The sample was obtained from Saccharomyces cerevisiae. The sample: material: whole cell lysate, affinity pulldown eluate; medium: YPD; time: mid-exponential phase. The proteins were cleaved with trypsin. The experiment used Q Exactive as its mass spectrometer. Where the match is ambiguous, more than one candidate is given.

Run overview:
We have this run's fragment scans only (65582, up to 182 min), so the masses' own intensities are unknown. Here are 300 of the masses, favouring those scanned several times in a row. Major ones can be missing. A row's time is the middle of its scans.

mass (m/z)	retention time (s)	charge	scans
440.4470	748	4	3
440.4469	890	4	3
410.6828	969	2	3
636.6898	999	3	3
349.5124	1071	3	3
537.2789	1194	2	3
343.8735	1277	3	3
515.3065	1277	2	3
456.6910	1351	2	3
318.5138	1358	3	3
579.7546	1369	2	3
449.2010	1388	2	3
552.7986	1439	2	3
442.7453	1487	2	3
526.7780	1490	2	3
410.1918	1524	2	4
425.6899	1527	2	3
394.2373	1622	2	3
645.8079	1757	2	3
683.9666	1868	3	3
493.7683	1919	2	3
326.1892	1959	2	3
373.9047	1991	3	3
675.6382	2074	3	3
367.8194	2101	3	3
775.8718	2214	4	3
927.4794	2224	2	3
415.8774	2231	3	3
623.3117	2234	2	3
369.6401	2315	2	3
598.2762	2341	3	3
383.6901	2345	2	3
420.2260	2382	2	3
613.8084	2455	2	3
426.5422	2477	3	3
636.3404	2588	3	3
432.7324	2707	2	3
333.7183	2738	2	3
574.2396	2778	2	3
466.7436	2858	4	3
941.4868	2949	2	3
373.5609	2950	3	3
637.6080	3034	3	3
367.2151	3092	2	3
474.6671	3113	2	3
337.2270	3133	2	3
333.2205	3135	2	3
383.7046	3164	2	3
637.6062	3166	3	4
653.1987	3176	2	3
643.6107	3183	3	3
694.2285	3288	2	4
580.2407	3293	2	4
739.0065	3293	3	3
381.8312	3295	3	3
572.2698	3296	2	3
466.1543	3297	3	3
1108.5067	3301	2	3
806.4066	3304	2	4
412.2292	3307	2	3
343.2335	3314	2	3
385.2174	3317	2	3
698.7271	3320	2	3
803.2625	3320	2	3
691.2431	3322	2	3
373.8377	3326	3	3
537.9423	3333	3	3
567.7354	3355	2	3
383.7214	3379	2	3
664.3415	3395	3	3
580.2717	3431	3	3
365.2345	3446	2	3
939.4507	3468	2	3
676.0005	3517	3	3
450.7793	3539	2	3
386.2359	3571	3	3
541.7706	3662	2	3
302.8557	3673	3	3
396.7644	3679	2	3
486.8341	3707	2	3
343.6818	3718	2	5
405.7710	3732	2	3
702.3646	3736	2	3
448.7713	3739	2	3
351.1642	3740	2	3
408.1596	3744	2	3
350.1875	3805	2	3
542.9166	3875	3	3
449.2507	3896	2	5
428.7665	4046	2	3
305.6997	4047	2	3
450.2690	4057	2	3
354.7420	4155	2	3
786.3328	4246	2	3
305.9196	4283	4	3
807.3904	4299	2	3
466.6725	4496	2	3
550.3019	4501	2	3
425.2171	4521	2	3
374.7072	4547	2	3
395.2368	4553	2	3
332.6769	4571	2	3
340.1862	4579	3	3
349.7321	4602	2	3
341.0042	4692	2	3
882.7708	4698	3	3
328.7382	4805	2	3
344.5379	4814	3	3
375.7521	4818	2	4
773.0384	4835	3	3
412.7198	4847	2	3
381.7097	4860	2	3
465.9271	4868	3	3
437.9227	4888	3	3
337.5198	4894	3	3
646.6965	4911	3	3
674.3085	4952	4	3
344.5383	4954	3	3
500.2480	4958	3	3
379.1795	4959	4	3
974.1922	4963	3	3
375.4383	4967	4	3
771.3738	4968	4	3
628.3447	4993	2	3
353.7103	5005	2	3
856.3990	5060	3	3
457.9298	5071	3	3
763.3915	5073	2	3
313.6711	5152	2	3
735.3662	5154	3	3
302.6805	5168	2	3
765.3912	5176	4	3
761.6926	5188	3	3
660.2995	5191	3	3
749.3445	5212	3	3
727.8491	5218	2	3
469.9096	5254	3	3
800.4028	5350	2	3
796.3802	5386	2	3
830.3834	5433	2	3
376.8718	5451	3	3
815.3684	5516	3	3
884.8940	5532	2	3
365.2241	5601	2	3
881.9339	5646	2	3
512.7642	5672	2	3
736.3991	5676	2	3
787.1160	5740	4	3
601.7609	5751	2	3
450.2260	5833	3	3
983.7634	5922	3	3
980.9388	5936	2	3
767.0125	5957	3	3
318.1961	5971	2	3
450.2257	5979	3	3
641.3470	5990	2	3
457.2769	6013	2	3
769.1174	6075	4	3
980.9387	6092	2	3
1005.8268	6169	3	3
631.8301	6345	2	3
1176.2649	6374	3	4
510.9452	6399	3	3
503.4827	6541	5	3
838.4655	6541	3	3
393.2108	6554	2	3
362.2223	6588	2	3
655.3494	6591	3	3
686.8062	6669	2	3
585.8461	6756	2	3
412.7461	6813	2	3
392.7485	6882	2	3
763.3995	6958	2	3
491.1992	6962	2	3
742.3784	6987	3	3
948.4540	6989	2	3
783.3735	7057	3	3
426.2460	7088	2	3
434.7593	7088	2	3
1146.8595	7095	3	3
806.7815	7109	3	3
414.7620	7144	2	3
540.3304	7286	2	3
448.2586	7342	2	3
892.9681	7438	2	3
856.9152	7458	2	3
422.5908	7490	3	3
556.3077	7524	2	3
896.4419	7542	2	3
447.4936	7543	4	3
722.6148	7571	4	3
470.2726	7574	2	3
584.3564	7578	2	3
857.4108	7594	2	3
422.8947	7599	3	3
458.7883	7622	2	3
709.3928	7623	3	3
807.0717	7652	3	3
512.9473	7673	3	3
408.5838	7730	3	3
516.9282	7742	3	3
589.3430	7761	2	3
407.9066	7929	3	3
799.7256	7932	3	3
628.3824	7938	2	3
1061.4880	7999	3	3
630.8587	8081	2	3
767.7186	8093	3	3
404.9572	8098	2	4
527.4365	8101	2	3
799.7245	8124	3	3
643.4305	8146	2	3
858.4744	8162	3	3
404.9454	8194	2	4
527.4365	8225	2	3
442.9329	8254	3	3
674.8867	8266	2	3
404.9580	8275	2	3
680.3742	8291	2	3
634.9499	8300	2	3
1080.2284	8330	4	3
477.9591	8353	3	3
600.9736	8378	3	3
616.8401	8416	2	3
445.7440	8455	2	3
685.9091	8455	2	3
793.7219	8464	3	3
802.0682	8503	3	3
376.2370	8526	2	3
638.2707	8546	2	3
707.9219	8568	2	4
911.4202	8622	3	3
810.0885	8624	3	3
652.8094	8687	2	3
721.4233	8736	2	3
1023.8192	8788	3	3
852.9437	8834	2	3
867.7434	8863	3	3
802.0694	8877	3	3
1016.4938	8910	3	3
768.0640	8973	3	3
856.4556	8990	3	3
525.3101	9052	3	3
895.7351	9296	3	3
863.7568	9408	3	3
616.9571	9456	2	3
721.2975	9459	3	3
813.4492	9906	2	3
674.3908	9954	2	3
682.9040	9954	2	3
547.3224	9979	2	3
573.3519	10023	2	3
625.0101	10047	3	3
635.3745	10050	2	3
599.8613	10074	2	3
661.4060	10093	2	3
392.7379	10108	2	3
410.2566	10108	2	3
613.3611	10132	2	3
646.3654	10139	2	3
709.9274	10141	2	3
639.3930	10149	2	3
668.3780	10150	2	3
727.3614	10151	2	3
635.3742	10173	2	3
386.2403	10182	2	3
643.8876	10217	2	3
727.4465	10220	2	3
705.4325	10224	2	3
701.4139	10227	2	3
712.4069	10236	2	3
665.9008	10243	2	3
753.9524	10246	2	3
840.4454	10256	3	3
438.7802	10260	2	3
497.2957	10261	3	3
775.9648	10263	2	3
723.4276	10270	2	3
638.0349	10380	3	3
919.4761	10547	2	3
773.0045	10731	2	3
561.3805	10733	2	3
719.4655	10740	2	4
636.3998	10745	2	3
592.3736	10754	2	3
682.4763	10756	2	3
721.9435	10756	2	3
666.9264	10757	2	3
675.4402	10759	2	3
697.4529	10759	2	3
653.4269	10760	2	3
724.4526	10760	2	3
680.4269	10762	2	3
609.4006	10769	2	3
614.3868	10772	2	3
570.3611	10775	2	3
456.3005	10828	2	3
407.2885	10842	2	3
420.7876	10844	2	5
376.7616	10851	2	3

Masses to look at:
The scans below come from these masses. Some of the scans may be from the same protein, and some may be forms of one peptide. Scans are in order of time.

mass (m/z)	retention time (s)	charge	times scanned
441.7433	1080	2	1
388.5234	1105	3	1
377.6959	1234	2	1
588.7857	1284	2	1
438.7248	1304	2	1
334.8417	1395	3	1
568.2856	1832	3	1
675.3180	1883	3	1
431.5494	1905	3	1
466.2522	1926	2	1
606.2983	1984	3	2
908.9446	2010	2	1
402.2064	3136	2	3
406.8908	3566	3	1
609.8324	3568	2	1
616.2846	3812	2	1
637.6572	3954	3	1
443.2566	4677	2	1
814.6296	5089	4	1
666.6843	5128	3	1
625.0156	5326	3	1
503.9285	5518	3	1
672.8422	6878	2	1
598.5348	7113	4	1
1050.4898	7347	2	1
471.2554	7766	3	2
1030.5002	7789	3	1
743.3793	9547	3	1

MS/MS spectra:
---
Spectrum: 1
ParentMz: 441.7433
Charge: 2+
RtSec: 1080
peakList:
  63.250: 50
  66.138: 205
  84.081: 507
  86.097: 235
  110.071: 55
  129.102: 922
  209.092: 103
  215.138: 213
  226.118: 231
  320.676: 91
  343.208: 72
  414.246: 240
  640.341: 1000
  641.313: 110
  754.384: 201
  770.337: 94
Peaks accounted for: 84.08 is imm K-NH3; 226.12 is b2-NH3; 320.68 is y6++; 343.21 is y3; 414.25 is y4; 640.34 is y6; 754.38 is y7
Assignment: KNPEAPAR (99%)
From: Ubiquitin-binding protein CUE5 (CUE5, Q08412)

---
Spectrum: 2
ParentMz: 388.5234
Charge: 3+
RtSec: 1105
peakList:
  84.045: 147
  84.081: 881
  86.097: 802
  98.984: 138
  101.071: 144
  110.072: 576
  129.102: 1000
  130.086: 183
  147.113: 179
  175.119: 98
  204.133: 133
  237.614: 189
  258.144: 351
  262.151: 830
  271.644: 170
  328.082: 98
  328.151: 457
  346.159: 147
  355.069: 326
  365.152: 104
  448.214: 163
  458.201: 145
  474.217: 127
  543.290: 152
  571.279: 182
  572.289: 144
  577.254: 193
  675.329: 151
Peaks accounted for: 84.05 is imm E-H2O; 86.10 is imm L/I; 101.07 is imm Q; 110.07 is imm H; 175.12 is y1; 237.61 is b4++; 262.15 is y2; 328.15 is b3-H2O; 346.16 is b3; 448.21 is y4; 474.22 is b4; 577.25 is y5
Assignment: HAHQLEADSR (99%)
From: RNA-binding protein SGN1 (SGN1, P40561)

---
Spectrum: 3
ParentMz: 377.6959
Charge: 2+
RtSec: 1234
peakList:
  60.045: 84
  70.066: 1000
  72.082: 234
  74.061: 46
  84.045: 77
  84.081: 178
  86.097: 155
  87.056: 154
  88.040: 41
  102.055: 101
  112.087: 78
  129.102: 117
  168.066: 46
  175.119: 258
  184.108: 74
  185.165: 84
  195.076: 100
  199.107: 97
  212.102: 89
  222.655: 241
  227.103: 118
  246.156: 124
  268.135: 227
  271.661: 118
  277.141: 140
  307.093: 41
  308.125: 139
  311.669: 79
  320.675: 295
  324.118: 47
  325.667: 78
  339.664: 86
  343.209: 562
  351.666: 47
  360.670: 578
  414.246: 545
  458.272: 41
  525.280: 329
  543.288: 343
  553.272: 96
Compared with scan 1, the neutral mass is about 128.09 Da lighter. The peaks in common include that scan's y3, y4 and y6++.
Peaks accounted for: 70.07 is imm P; 84.05 is imm E-H2O; 87.06 is a1; 102.06 is imm E; 112.09 is imm R-NH3; 175.12 is y1; 184.11 is a2; 195.08 is b2-NH3; 199.11 is int PE-CO; 212.10 is b2; 227.10 is int PE; 246.16 is y2; 311.67 is y6-H2O++; 320.68 is y6++; 324.12 is b3-NH3; 343.21 is y3; 414.25 is y4; 525.28 is y5-H2O; 543.29 is y5
Assignment: NPEAPAR (99%)
From: Ubiquitin-binding protein CUE5 (CUE5, Q08412)

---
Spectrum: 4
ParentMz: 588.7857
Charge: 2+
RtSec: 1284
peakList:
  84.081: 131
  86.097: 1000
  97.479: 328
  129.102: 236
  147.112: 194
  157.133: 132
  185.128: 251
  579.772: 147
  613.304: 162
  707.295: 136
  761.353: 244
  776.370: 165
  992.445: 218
Peaks accounted for: 84.08 is imm K-NH3; 86.10 is imm L/I; 129.10 is y1-H2O; 147.11 is y1; 157.13 is a2; 185.13 is b2; 579.77 is parent-H2O++; 613.30 is y5; 776.37 is y6; 992.45 is y8
Assignment: IASEYHNNTK (90%)
From: Partitioning protein REP1 (REP1, P03871)

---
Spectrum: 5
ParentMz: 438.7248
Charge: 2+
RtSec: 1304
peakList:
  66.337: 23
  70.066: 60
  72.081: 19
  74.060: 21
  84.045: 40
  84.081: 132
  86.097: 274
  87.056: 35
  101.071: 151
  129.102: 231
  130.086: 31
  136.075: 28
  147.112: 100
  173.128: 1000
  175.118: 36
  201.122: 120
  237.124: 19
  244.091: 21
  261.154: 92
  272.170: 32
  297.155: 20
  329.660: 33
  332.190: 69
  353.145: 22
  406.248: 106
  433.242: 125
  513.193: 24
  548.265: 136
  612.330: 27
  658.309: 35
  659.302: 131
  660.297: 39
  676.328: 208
Peaks accounted for: 74.06 is imm T; 84.05 is imm Q-NH3; 84.08 is imm K-NH3; 86.10 is imm L/I; 87.06 is imm N; 101.07 is imm Q; 129.10 is y1-H2O; 130.09 is y1-NH3; 147.11 is y1; 173.13 is a2; 201.12 is b2; 244.09 is int QD; 261.15 is y2; 329.66 is y6-H2O++; 332.19 is y3; 433.24 is y4; 548.27 is y5; 658.31 is y6-H2O; 659.30 is y6-NH3; 676.33 is y6
Assignment: SLQDTANK (99%)
From: Ubiquitin-binding protein CUE5 (CUE5, Q08412)

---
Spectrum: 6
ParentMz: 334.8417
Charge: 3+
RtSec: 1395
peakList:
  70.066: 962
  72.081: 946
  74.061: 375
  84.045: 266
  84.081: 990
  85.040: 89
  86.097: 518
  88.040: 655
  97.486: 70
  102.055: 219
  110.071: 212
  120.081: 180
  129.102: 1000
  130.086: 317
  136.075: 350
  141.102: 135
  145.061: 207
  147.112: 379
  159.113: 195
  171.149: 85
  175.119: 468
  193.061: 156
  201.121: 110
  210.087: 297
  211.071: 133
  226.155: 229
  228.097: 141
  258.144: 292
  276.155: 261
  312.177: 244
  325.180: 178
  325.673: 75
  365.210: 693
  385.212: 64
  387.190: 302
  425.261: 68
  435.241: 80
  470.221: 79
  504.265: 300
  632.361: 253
Peaks accounted for: 70.07 is imm P; 72.08 is imm V; 74.06 is y1++; 84.05 is imm E-H2O; 84.08 is imm K-NH3; 88.04 is a1; 102.06 is imm E; 129.10 is y1-H2O; 130.09 is y1-NH3; 145.06 is a2; 147.11 is y1; 226.16 is int PK; 258.14 is y2-H2O; 276.16 is y2; 365.21 is y6++; 387.19 is y3-H2O; 435.24 is y8-H2O++; 504.27 is y4; 632.36 is y5
Assignment: DGTPKVEEK (99%)
From: Ubiquitin-binding protein CUE5 (CUE5, Q08412)

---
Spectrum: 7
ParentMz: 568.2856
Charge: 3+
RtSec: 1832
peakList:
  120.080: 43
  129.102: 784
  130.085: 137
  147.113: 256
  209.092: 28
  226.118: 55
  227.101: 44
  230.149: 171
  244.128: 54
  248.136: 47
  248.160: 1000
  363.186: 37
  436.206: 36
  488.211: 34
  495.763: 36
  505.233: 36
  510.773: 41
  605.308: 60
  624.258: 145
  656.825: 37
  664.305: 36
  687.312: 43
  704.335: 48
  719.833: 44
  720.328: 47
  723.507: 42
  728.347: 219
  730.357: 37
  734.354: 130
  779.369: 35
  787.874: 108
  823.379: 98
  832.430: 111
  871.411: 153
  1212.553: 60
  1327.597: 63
Peaks accounted for: 120.08 is imm F; 129.10 is y1-H2O; 130.09 is y1-NH3; 147.11 is y1; 226.12 is b2-H2O; 227.10 is b2-NH3; 230.15 is y2-H2O; 244.13 is b2; 248.16 is y2; 363.19 is y3; 436.21 is y7++; 488.21 is b4-NH3; 505.23 is b4; 605.31 is y5; 656.83 is y11++; 687.31 is b6-NH3; 704.34 is b6; 719.83 is b12-NH3++; 720.33 is b12-NH3++ iso1; 728.35 is b12++; 730.36 is y12++; 734.35 is y6; 779.37 is y13-NH3++; 787.87 is y13++; 832.43 is b7; 871.41 is y7
Assignment: KDFNQAKHEEIDTK (99%)
From: Small ribosomal subunit protein eS10A (RPS10A, Q08745) (or a close relative)

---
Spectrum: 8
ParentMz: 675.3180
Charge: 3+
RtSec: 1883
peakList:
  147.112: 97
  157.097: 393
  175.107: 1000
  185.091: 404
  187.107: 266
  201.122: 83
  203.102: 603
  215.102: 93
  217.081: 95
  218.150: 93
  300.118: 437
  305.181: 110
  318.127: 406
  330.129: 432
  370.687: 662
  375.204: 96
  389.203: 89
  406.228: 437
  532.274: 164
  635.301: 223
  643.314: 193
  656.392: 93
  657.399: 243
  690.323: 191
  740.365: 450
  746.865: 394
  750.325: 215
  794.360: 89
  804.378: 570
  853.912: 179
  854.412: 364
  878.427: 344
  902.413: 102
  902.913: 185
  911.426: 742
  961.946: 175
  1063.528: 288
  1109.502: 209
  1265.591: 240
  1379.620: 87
Peaks accounted for: 147.11 is y1; 175.11 is a2; 185.09 is b2-H2O; 187.11 is int DV-CO; 201.12 is y2-NH3; 203.10 is b2; 215.10 is int DV; 217.08 is int TD; 218.15 is y2; 300.12 is b3-H2O; 305.18 is y3; 318.13 is b3; 330.13 is int DVD; 389.20 is y4-NH3; 406.23 is y4; 532.27 is y10++; 635.30 is y6; 690.32 is y13++; 746.87 is y14++; 750.33 is y7; 804.38 is y15++; 853.91 is y16++; 854.41 is y16++ iso1; 878.43 is y8; 902.41 is y17-H2O++; 902.91 is y17-NH3++; 911.43 is y17++; 961.95 is y18++; 1063.53 is y10; 1265.59 is y12; 1379.62 is y13
Assignment: TTDVDLNSDGKKDNDTSAK (99%)
From: Ubiquitin-binding protein CUE5 (CUE5, Q08412)

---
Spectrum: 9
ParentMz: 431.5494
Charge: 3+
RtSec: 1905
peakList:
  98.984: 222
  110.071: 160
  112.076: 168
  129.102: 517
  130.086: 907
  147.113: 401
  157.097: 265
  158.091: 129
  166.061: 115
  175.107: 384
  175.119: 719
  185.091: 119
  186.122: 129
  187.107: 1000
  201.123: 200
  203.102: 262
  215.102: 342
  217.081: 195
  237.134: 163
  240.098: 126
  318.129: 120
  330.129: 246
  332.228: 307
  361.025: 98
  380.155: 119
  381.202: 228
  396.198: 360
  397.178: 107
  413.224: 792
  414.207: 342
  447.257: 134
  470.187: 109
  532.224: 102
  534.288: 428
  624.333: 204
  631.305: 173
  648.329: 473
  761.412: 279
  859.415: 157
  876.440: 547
Against scan 8, this peptide measures about 731.31 Da lighter. Shared peaks include that scan's b2, b3 and y1. Shifted by that mass: scan 8's y10 to 332.23 (y3 here), y12 to 534.29 (y5 here), y13 to 648.33 (y6 here).
Peaks accounted for: 129.10 is y1-H2O; 130.09 is y1-NH3; 147.11 is y1; 175.11 is a2; 185.09 is b2-H2O; 186.12 is int GK; 187.11 is int DV-CO; 203.10 is b2; 215.10 is int DV; 217.08 is int TD; 318.13 is b3; 330.13 is int DVD; 332.23 is y3; 447.26 is y4; 532.22 is b5; 534.29 is y5; 631.31 is y6-NH3; 648.33 is y6; 761.41 is y7; 859.42 is y8-NH3; 876.44 is y8
Assignment: TTDVDLNSDGKK (99%)
From: Ubiquitin-binding protein CUE5 (CUE5, Q08412)

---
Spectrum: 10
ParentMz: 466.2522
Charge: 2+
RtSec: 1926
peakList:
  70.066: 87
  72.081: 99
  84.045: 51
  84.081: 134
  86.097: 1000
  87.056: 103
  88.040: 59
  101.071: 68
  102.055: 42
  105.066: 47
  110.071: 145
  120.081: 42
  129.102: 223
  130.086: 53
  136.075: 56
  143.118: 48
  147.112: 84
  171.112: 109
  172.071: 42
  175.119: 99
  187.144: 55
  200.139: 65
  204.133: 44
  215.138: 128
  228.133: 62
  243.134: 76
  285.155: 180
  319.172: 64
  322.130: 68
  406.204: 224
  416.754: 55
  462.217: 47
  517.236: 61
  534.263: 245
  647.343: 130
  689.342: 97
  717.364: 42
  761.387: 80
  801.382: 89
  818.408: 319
Peaks accounted for: 84.05 is imm Q-NH3; 86.10 is imm L/I; 87.06 is imm N; 101.07 is imm Q; 143.12 is a2; 171.11 is b2; 172.07 is int GN; 175.12 is y1; 200.14 is int NL-CO; 228.13 is int NL; 285.16 is b3; 319.17 is y3; 406.20 is y4; 517.24 is y5-NH3; 534.26 is y5; 647.34 is y6; 761.39 is y7; 801.38 is y8-NH3; 818.41 is y8
Assignment: IGNLQSGSR (99%)
From: cAMP-dependent protein kinase type 2 (TPK2, P06245)

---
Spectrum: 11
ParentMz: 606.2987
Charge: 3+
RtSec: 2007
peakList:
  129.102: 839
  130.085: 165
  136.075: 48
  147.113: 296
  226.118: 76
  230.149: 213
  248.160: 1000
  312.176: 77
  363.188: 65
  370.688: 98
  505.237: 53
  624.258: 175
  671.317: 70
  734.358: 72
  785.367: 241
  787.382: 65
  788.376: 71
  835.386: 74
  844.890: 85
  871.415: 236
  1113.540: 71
Relative to scan 7, the neutral mass is about 114.04 Da heavier. Shared peaks include that scan's b4, y1, y2, y3, y6 and y7. Moved by the same mass, divided by the ion's charge: that scan's b12++ to 785.37, y12++ to 787.38, y13++ to 844.89.
Peaks accounted for: 129.10 is y1-H2O; 130.09 is y1-NH3; 147.11 is y1; 226.12 is b2-H2O; 230.15 is y2-H2O; 248.16 is y2; 363.19 is y3; 505.24 is b4; 671.32 is b10++; 734.36 is y6; 785.37 is b12++; 787.38 is y12++; 844.89 is y13++; 871.42 is y7; 1113.54 is y8
Assignment: KDFNQAK[GG]HEEIDTK (85%); alternatively something else (15%)
From: Small ribosomal subunit protein eS10A (RPS10A, Q08745) (or a close relative)

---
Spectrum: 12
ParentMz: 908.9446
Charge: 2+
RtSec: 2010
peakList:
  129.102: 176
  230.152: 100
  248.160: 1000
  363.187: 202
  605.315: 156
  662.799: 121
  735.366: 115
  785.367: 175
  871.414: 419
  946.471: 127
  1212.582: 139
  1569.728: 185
Peaks accounted for: 129.10 is y1-H2O; 230.15 is y2-H2O; 248.16 is y2; 363.19 is y3; 605.32 is y5; 662.80 is b10-NH3++; 785.37 is b12++; 871.41 is y7; 946.47 is b7; 1212.58 is b9; 1569.73 is b12
Assignment: KDFNQAK[GG]HEEIDTK (40%); alternatively something else (60%)
From: Small ribosomal subunit protein eS10A (RPS10A, Q08745) (or a close relative), if the peptide is right

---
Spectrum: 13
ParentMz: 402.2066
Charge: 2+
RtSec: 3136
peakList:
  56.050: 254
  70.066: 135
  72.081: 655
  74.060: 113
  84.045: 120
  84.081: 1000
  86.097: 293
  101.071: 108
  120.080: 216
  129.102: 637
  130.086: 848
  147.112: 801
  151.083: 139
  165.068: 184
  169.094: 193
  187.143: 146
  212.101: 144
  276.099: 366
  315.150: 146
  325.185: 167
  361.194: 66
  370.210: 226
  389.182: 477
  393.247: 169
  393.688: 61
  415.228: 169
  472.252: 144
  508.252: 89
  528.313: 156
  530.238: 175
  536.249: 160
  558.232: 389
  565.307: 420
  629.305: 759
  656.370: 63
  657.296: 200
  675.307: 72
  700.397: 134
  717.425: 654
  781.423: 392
Peaks accounted for: 72.08 is imm V; 84.08 is imm K-NH3; 129.10 is y1-H2O; 130.09 is y1-NH3; 147.11 is y1; 370.21 is parent-CH4SO++; 393.69 is parent-NH3++; 530.24 is a5; 558.23 is b5; 629.31 is a6; 656.37 is y6; 657.30 is b6
Assignment: M[Oxidation]HSVSVK (35%); alternatively something else (65%)
From: F-box protein YDR306C (YDR306C, Q06640), if the peptide is right

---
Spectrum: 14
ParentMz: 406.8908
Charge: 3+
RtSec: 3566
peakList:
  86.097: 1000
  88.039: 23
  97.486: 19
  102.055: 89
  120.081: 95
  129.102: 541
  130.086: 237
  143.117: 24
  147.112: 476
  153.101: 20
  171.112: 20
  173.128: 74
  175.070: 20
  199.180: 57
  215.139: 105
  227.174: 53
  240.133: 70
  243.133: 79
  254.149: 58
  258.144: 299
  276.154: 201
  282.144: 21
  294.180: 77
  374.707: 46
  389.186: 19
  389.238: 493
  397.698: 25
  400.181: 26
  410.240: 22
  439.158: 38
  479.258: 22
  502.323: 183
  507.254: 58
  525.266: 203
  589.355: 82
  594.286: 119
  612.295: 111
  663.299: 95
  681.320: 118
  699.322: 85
Peaks accounted for: 86.10 is imm L/I; 88.04 is imm D; 102.06 is a1; 129.10 is y1-H2O; 130.09 is y1-NH3; 143.12 is int GI-CO; 147.11 is y1; 171.11 is int GI; 175.07 is int SS; 199.18 is int LL-CO; 215.14 is int LE-CO; 227.17 is int LL; 243.13 is int LE; 258.14 is y2-H2O; 276.15 is y2; 282.14 is b3-H2O; 389.24 is y3; 410.24 is b4-H2O; 502.32 is y4; 525.27 is b5-H2O; 589.36 is y5; 612.30 is b6-H2O; 699.32 is b7-H2O
Assignment: EGIKDSSLLEK (99%)
From: Ubiquitin-binding protein CUE5 (CUE5, Q08412)

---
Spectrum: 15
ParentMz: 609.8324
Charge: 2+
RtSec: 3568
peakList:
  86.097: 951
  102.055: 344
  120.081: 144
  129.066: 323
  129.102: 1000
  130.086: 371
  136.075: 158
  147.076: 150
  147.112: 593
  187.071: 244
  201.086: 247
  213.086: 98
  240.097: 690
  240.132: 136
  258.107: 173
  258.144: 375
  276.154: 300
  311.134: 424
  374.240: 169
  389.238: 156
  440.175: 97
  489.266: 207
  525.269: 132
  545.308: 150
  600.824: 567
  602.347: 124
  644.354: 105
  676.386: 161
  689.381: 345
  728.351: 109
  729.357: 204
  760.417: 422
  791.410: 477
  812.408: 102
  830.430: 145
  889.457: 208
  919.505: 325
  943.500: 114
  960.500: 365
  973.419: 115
Same neutral mass as scan 14, at another charge and at about the same time. The peaks in common include that scan's y1, y2 and y3.
Peaks accounted for: 86.10 is imm L/I; 102.06 is a1; 129.10 is y1-H2O; 130.09 is y1-NH3; 147.11 is y1; 187.07 is b2; 258.14 is y2-H2O; 276.15 is y2; 389.24 is y3; 525.27 is b5-H2O; 545.31 is y10++; 600.82 is parent-H2O++; 676.39 is y6; 791.41 is y7; 812.41 is b8-H2O; 830.43 is b8; 919.51 is y8; 943.50 is b9
Assignment: EGIKDSSLLEK (99%)
From: Ubiquitin-binding protein CUE5 (CUE5, Q08412)
Apparently also in the isolation window: EQAEASIDNLK [z=2] - 258.11 is b2; 374.24 is y3; 489.27 is y4; 602.35 is y5; 689.38 is y6; 760.42 is y7; 889.46 is y8; 960.50 is y9

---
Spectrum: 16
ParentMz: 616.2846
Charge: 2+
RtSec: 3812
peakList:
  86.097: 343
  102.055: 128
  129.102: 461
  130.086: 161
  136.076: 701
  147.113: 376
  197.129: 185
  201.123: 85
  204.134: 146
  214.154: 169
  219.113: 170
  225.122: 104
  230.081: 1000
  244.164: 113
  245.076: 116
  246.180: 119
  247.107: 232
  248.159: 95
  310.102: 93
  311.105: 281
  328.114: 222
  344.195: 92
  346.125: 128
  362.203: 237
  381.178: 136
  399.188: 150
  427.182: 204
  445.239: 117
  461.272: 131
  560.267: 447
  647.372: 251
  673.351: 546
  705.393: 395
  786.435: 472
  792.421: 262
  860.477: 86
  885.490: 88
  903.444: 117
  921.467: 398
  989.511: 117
Peaks accounted for: 102.06 is imm E; 129.10 is y1-H2O; 130.09 is y1-NH3; 136.08 is imm Y; 147.11 is y1; 247.11 is b2-CH4SO; 248.16 is y2; 311.11 is b2; 344.20 is y3-H2O; 362.20 is y3; 461.27 is y4; 705.39 is y6; 792.42 is y7; 921.47 is y8
Assignment: YM[Oxidation]ESPFVNTK (99%)
From: Partitioning protein REP1 (REP1, P03871)

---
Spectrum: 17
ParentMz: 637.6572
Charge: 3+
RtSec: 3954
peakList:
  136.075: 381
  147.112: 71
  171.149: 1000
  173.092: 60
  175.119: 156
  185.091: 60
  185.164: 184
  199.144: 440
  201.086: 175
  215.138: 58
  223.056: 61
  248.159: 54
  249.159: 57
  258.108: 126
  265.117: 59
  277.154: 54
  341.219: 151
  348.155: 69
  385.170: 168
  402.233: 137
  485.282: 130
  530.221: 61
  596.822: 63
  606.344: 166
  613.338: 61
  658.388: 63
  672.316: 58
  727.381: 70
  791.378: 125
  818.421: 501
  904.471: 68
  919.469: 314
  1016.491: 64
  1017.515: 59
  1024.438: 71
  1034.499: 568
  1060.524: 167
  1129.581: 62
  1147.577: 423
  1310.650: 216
Peaks accounted for: 136.08 is imm Y; 147.11 is y1; 171.15 is a2; 173.09 is int AE-CO; 199.14 is b2; 201.09 is int AE; 249.16 is int YI-CO; 265.12 is int TY; 277.15 is int YI; 606.34 is y5; 672.32 is int PDTETK; 818.42 is y7; 919.47 is y8; 1016.49 is y9-H2O; 1034.50 is y9; 1129.58 is y10-H2O; 1147.58 is y10; 1310.65 is y11
Assignment: VVAETTYIDTPDTETKK (99%)
From: Ubiquitin-binding protein CUE5 (CUE5, Q08412)

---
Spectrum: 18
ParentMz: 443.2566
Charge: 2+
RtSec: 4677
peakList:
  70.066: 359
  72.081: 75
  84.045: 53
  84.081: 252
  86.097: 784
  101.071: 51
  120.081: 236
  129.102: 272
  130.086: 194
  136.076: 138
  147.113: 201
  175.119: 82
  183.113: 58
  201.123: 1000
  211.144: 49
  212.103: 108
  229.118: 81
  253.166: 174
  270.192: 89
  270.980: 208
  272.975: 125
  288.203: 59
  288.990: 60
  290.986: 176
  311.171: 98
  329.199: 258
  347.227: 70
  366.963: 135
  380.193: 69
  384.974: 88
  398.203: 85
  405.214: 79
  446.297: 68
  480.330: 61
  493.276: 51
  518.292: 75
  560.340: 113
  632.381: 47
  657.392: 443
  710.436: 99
Peaks accounted for: 70.07 is imm P; 72.08 is imm V; 84.08 is imm K-NH3; 86.10 is imm L/I; 129.10 is y1-H2O; 130.09 is y1-NH3; 147.11 is y1; 201.12 is a2; 211.14 is int LP; 212.10 is int PN; 229.12 is b2; 311.17 is int PNV; 329.20 is y6++; 347.23 is y3; 398.20 is int PNVS; 446.30 is y4; 560.34 is y5; 657.39 is y6
Assignment: DLPNVSIK (99%)
From: Ribosome assembly protein 4 (RSA4, P25382)

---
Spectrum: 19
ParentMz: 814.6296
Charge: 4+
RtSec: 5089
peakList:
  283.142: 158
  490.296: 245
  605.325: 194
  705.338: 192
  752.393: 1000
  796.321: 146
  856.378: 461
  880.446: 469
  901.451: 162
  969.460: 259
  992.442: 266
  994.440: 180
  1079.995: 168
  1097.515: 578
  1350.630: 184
Peaks accounted for: 490.30 is y4; 605.33 is y5; 705.34 is y11++; 752.39 is y6; 856.38 is b8; 880.45 is y7; 969.46 is b9; 1080.00 is y17++; 1097.52 is b10
Assignment: LGSPDRDDIQQNSEYKDYNHQFDITTR (90%)
From: Elongator complex protein 4 (ELP4, Q02884)

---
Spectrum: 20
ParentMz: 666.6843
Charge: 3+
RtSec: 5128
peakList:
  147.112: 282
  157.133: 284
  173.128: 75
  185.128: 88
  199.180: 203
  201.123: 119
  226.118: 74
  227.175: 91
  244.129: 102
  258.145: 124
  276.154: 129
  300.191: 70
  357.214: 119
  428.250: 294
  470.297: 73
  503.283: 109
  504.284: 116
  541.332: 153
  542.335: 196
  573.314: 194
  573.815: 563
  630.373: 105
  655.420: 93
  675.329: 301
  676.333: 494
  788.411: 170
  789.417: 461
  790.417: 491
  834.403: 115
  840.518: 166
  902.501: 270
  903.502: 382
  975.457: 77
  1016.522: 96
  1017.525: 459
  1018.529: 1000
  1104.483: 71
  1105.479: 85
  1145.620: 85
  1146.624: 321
Peaks accounted for: 147.11 is y1; 630.37 is y5; 676.33 is b12-NH3++; 840.52 is y7
Assignment: KSEEEPSKENPILQELK (55%); alternatively something else (45%)
From: Ubiquitin-binding protein CUE5 (CUE5, Q08412), if the peptide is right

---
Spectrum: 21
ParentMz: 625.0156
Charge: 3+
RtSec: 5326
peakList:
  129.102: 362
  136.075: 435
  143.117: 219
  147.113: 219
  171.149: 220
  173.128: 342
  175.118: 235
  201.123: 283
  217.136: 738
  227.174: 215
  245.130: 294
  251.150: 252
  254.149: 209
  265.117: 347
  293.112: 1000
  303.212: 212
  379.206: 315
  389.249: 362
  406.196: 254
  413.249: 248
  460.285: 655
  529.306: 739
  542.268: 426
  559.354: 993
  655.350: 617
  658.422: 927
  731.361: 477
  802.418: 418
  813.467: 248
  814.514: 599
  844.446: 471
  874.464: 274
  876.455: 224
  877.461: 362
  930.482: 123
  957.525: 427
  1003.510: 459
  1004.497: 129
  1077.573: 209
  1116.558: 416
Peaks accounted for: 129.10 is y1-H2O; 136.08 is imm Y; 147.11 is y1; 251.15 is b2; 379.21 is b3; 389.25 is y2; 413.25 is int VAK[GG]; 460.29 is y3; 542.27 is b4; 559.35 is y4; 655.35 is b5; 658.42 is y5; 802.42 is b6; 814.51 is y7; 930.48 is b7; 1116.56 is b9
Assignment: IHQYLFQEGVVVAK[GG]K (90%)
From: Small ribosomal subunit protein eS10A (RPS10A, Q08745) (or a close relative)

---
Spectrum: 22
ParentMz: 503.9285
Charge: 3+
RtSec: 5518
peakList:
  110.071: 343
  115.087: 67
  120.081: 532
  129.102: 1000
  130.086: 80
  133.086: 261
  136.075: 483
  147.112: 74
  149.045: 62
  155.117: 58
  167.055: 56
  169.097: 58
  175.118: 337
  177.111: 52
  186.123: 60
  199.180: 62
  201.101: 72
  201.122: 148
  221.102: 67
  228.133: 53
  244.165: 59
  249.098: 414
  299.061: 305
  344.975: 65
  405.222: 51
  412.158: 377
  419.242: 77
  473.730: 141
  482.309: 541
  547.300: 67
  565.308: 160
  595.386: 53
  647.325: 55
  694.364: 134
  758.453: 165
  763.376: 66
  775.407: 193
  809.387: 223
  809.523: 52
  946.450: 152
Peaks accounted for: 110.07 is imm H; 120.08 is imm F; 136.08 is imm Y; 169.10 is b2-NH3; 175.12 is y1; 186.12 is b2; 419.24 is y3; 473.73 is y7++; 547.30 is y4; 694.36 is y5; 809.39 is y6; 946.45 is y7
Assignment: GKYTLHDFQIMR selected as M+1 (99%)
From: cAMP-dependent protein kinase type 2 (TPK2, P06245)

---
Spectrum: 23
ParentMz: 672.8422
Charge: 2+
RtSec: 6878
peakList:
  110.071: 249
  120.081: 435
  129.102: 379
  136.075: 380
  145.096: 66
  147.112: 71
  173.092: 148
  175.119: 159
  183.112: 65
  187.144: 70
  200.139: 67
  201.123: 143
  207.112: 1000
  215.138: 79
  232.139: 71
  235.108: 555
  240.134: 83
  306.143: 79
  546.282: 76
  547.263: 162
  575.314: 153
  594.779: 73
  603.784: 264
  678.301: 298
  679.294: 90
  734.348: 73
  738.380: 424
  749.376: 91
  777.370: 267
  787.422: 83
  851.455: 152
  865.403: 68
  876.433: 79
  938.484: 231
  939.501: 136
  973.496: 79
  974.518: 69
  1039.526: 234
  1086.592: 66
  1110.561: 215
Peaks accounted for: 120.08 is imm F; 129.10 is y1-H2O; 136.08 is imm Y; 145.10 is int AT-CO; 147.11 is y1; 173.09 is int AT; 183.11 is int SI-H2O; 201.12 is int SI; 207.11 is a2; 235.11 is b2; 306.14 is b3; 575.31 is y5; 738.38 is y6; 851.46 is y7; 938.48 is y8; 1039.53 is y9; 1110.56 is y10
Assignment: SFATSIYNNLSK (99%)
From: eIF-2-alpha kinase GCN2 (GCN2, P15442)

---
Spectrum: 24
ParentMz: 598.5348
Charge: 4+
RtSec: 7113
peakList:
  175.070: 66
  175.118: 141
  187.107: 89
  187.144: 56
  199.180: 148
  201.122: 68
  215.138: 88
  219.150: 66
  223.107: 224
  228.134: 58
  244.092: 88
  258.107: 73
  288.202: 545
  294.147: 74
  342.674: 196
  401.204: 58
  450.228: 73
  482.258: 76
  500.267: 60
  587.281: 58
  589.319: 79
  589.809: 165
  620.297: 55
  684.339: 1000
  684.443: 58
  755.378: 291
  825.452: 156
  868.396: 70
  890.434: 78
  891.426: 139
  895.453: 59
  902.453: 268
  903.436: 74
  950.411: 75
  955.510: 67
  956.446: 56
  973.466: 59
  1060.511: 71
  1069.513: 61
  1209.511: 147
Peaks accounted for: 175.07 is b2; 175.12 is y1; 187.14 is int TI-CO; 215.14 is int TI; 244.09 is b3-H2O; 294.15 is y5++; 342.67 is y6++; 450.23 is y4; 587.28 is y5; 684.34 is y6; 755.38 is y7; 902.45 is y8; 956.45 is b11; 973.47 is y9; 1060.51 is y10; 1069.51 is b12; 1209.51 is y11
Assignment: SSSAIAGHGSTILC[Methylthio]SAFAPHTSSR (99%)
From: Ribosome assembly protein 4 (RSA4, P25382)

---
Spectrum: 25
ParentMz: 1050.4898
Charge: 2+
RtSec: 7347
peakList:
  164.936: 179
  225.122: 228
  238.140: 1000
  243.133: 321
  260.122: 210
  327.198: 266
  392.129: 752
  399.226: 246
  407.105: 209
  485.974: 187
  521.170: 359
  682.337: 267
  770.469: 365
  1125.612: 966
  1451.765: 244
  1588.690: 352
Peaks accounted for: 225.12 is b2-H2O; 243.13 is b2; 327.20 is int PTK; 392.13 is b3; 407.11 is int C[Methylthio]EQ; 521.17 is b4; 682.34 is int PEEPTK; 770.47 is y7; 1125.61 is y10
Assignment: [Acetyl]-SIC[Methylthio]EQYYPEEPTKPTVK (90%)
From: 4-aminobutyrate aminotransferase (UGA1, P17649)

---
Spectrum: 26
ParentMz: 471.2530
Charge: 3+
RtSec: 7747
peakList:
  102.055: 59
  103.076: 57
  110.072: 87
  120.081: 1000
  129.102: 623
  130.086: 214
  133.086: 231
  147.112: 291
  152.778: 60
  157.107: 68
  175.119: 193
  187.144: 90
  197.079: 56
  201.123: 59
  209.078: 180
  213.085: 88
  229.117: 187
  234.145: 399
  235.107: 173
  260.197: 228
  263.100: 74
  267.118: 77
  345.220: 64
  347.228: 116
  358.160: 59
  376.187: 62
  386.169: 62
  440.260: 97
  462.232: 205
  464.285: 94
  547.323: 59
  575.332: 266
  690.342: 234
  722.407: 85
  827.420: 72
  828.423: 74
Peaks accounted for: 102.06 is imm E; 120.08 is imm F; 129.10 is y1-H2O; 130.09 is y1-NH3; 147.11 is y1; 201.12 is int IS; 229.12 is int ID; 234.15 is y2; 235.11 is int DF-CO; 263.10 is int DF; 347.23 is y3; 358.16 is int EID; 376.19 is int IDF; 462.23 is b4; 575.33 is y5; 690.34 is b6; 722.41 is y6
Assignment: KFGEIDFDIISK (99%)
From: eIF-2-alpha kinase GCN2 (GCN2, P15442)

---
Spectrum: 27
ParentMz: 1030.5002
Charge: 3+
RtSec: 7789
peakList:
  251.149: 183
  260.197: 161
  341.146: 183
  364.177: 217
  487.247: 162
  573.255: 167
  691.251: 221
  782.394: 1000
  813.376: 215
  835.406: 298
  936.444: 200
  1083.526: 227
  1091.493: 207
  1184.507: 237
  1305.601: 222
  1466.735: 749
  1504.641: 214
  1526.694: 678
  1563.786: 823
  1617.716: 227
Peaks accounted for: 251.15 is b2; 260.20 is y2; 341.15 is int PQD; 364.18 is b3-H2O; 782.39 is y14++; 835.41 is b7; 936.44 is b8; 1083.53 is b9; 1466.74 is y13; 1526.69 is b14; 1563.79 is y14
Assignment: HLMPQDLTFNAGSNPPSYQSSEDVITIK (90%)
From: DNA-directed RNA polymerase II subunit RPB7 (RPB7, P34087)

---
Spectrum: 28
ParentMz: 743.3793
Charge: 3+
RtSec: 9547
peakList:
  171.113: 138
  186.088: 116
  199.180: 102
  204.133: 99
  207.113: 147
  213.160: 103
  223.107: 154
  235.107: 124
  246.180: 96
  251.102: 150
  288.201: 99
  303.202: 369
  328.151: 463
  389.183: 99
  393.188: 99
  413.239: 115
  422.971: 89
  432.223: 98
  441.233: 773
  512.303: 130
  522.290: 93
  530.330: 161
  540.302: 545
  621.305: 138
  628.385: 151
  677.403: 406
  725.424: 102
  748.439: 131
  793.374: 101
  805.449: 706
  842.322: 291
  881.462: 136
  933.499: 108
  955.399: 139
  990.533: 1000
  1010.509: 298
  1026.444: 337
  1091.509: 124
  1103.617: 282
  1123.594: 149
Peaks accounted for: 171.11 is int AV; 186.09 is int GQ; 207.11 is a2; 213.16 is int VL; 235.11 is b2; 246.18 is y2; 413.24 is int EIAV; 432.22 is int FGQV; 530.33 is y5; 677.40 is y6; 748.44 is y7; 805.45 is y8; 842.32 is b7; 933.50 is y9; 955.40 is b8; 990.53 is y10; 1026.44 is b9; 1103.62 is y11
Assignment: YASDFEEIAVLGQGAFGQVVK (99%)
From: eIF-2-alpha kinase GCN2 (GCN2, P15442)

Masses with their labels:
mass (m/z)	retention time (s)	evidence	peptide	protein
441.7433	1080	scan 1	KNPEAPAR	CUE5
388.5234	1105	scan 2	HAHQLEADSR	SGN1
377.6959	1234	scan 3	NPEAPAR	CUE5
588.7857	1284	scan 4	IASEYHNNTK	REP1
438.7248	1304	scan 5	SLQDTANK	CUE5
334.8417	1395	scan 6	DGTPKVEEK	CUE5
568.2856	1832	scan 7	KDFNQAKHEEIDTK	RPS10A (or a close relative)
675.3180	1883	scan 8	TTDVDLNSDGKKDNDTSAK	CUE5
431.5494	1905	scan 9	TTDVDLNSDGKK	CUE5
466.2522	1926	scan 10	IGNLQSGSR	TPK2
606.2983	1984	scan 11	KDFNQAK[GG]HEEIDTK	RPS10A (or a close relative)
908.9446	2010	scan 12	KDFNQAK[GG]HEEIDTK (only a guess)	RPS10A (or a close relative), if the peptide is right
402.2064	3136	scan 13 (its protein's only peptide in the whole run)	M[Oxidation]HSVSVK (only a guess)	YDR306C, if the peptide is right (rests on one peptide)
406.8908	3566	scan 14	EGIKDSSLLEK	CUE5
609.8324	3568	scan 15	EGIKDSSLLEK	CUE5
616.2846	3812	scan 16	YM[Oxidation]ESPFVNTK	REP1
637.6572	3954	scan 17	VVAETTYIDTPDTETKK	CUE5
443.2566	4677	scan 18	DLPNVSIK	RSA4
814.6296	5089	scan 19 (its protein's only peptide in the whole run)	LGSPDRDDIQQNSEYKDYNHQFDITTR	ELP4 (rests on one peptide)
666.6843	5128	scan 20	KSEEEPSKENPILQELK (uncertain)	CUE5, if the peptide is right
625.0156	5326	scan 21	IHQYLFQEGVVVAK[GG]K	RPS10A (or a close relative)
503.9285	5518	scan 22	GKYTLHDFQIMR selected as M+1	TPK2
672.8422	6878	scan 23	SFATSIYNNLSK	GCN2
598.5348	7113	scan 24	SSSAIAGHGSTILC[Methylthio]SAFAPHTSSR	RSA4
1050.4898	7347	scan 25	[Acetyl]-SIC[Methylthio]EQYYPEEPTKPTVK	UGA1
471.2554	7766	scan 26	KFGEIDFDIISK	GCN2
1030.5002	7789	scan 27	HLMPQDLTFNAGSNPPSYQSSEDVITIK	RPB7
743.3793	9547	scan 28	YASDFEEIAVLGQGAFGQVVK	GCN2

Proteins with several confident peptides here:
- Scans 1, 3, 5, 6, 8, 9, 14, 15 and 17: 8 peptides of Ubiquitin-binding protein CUE5 (CUE5, Q08412). These scans cover residues 5-15, 29-56, 156-163, 244-251 and 355-371 of its 411 residues. Scan 20 may belong here too.
- Scans 4 and 16: 2 peptides of Partitioning protein REP1 (REP1, P03871). These scans cover residues 137-146 and 160-169 of its 373 residues.
- Scans 7, 11 and 21: 2 peptides of Small ribosomal subunit protein eS10A (RPS10A, Q08745). These scans cover residues 11-38 of its 105 residues. Each could also come from a close relative. Scan 12 may belong here too.
- Scans 10 and 22: 2 peptides of cAMP-dependent protein kinase type 2 (TPK2, P06245). These scans cover residues 63-74 and 308-316 of its 380 residues.
- Scans 18 and 24: 2 peptides of Ribosome assembly protein 4 (RSA4, P25382). These scans cover residues 28-35 and 135-158 of its 515 residues.
- Scans 23, 26 and 28: 3 peptides of eIF-2-alpha kinase GCN2 (GCN2, P15442). These scans cover residues 595-615, 1133-1144 and 1622-1633 of its 1659 residues.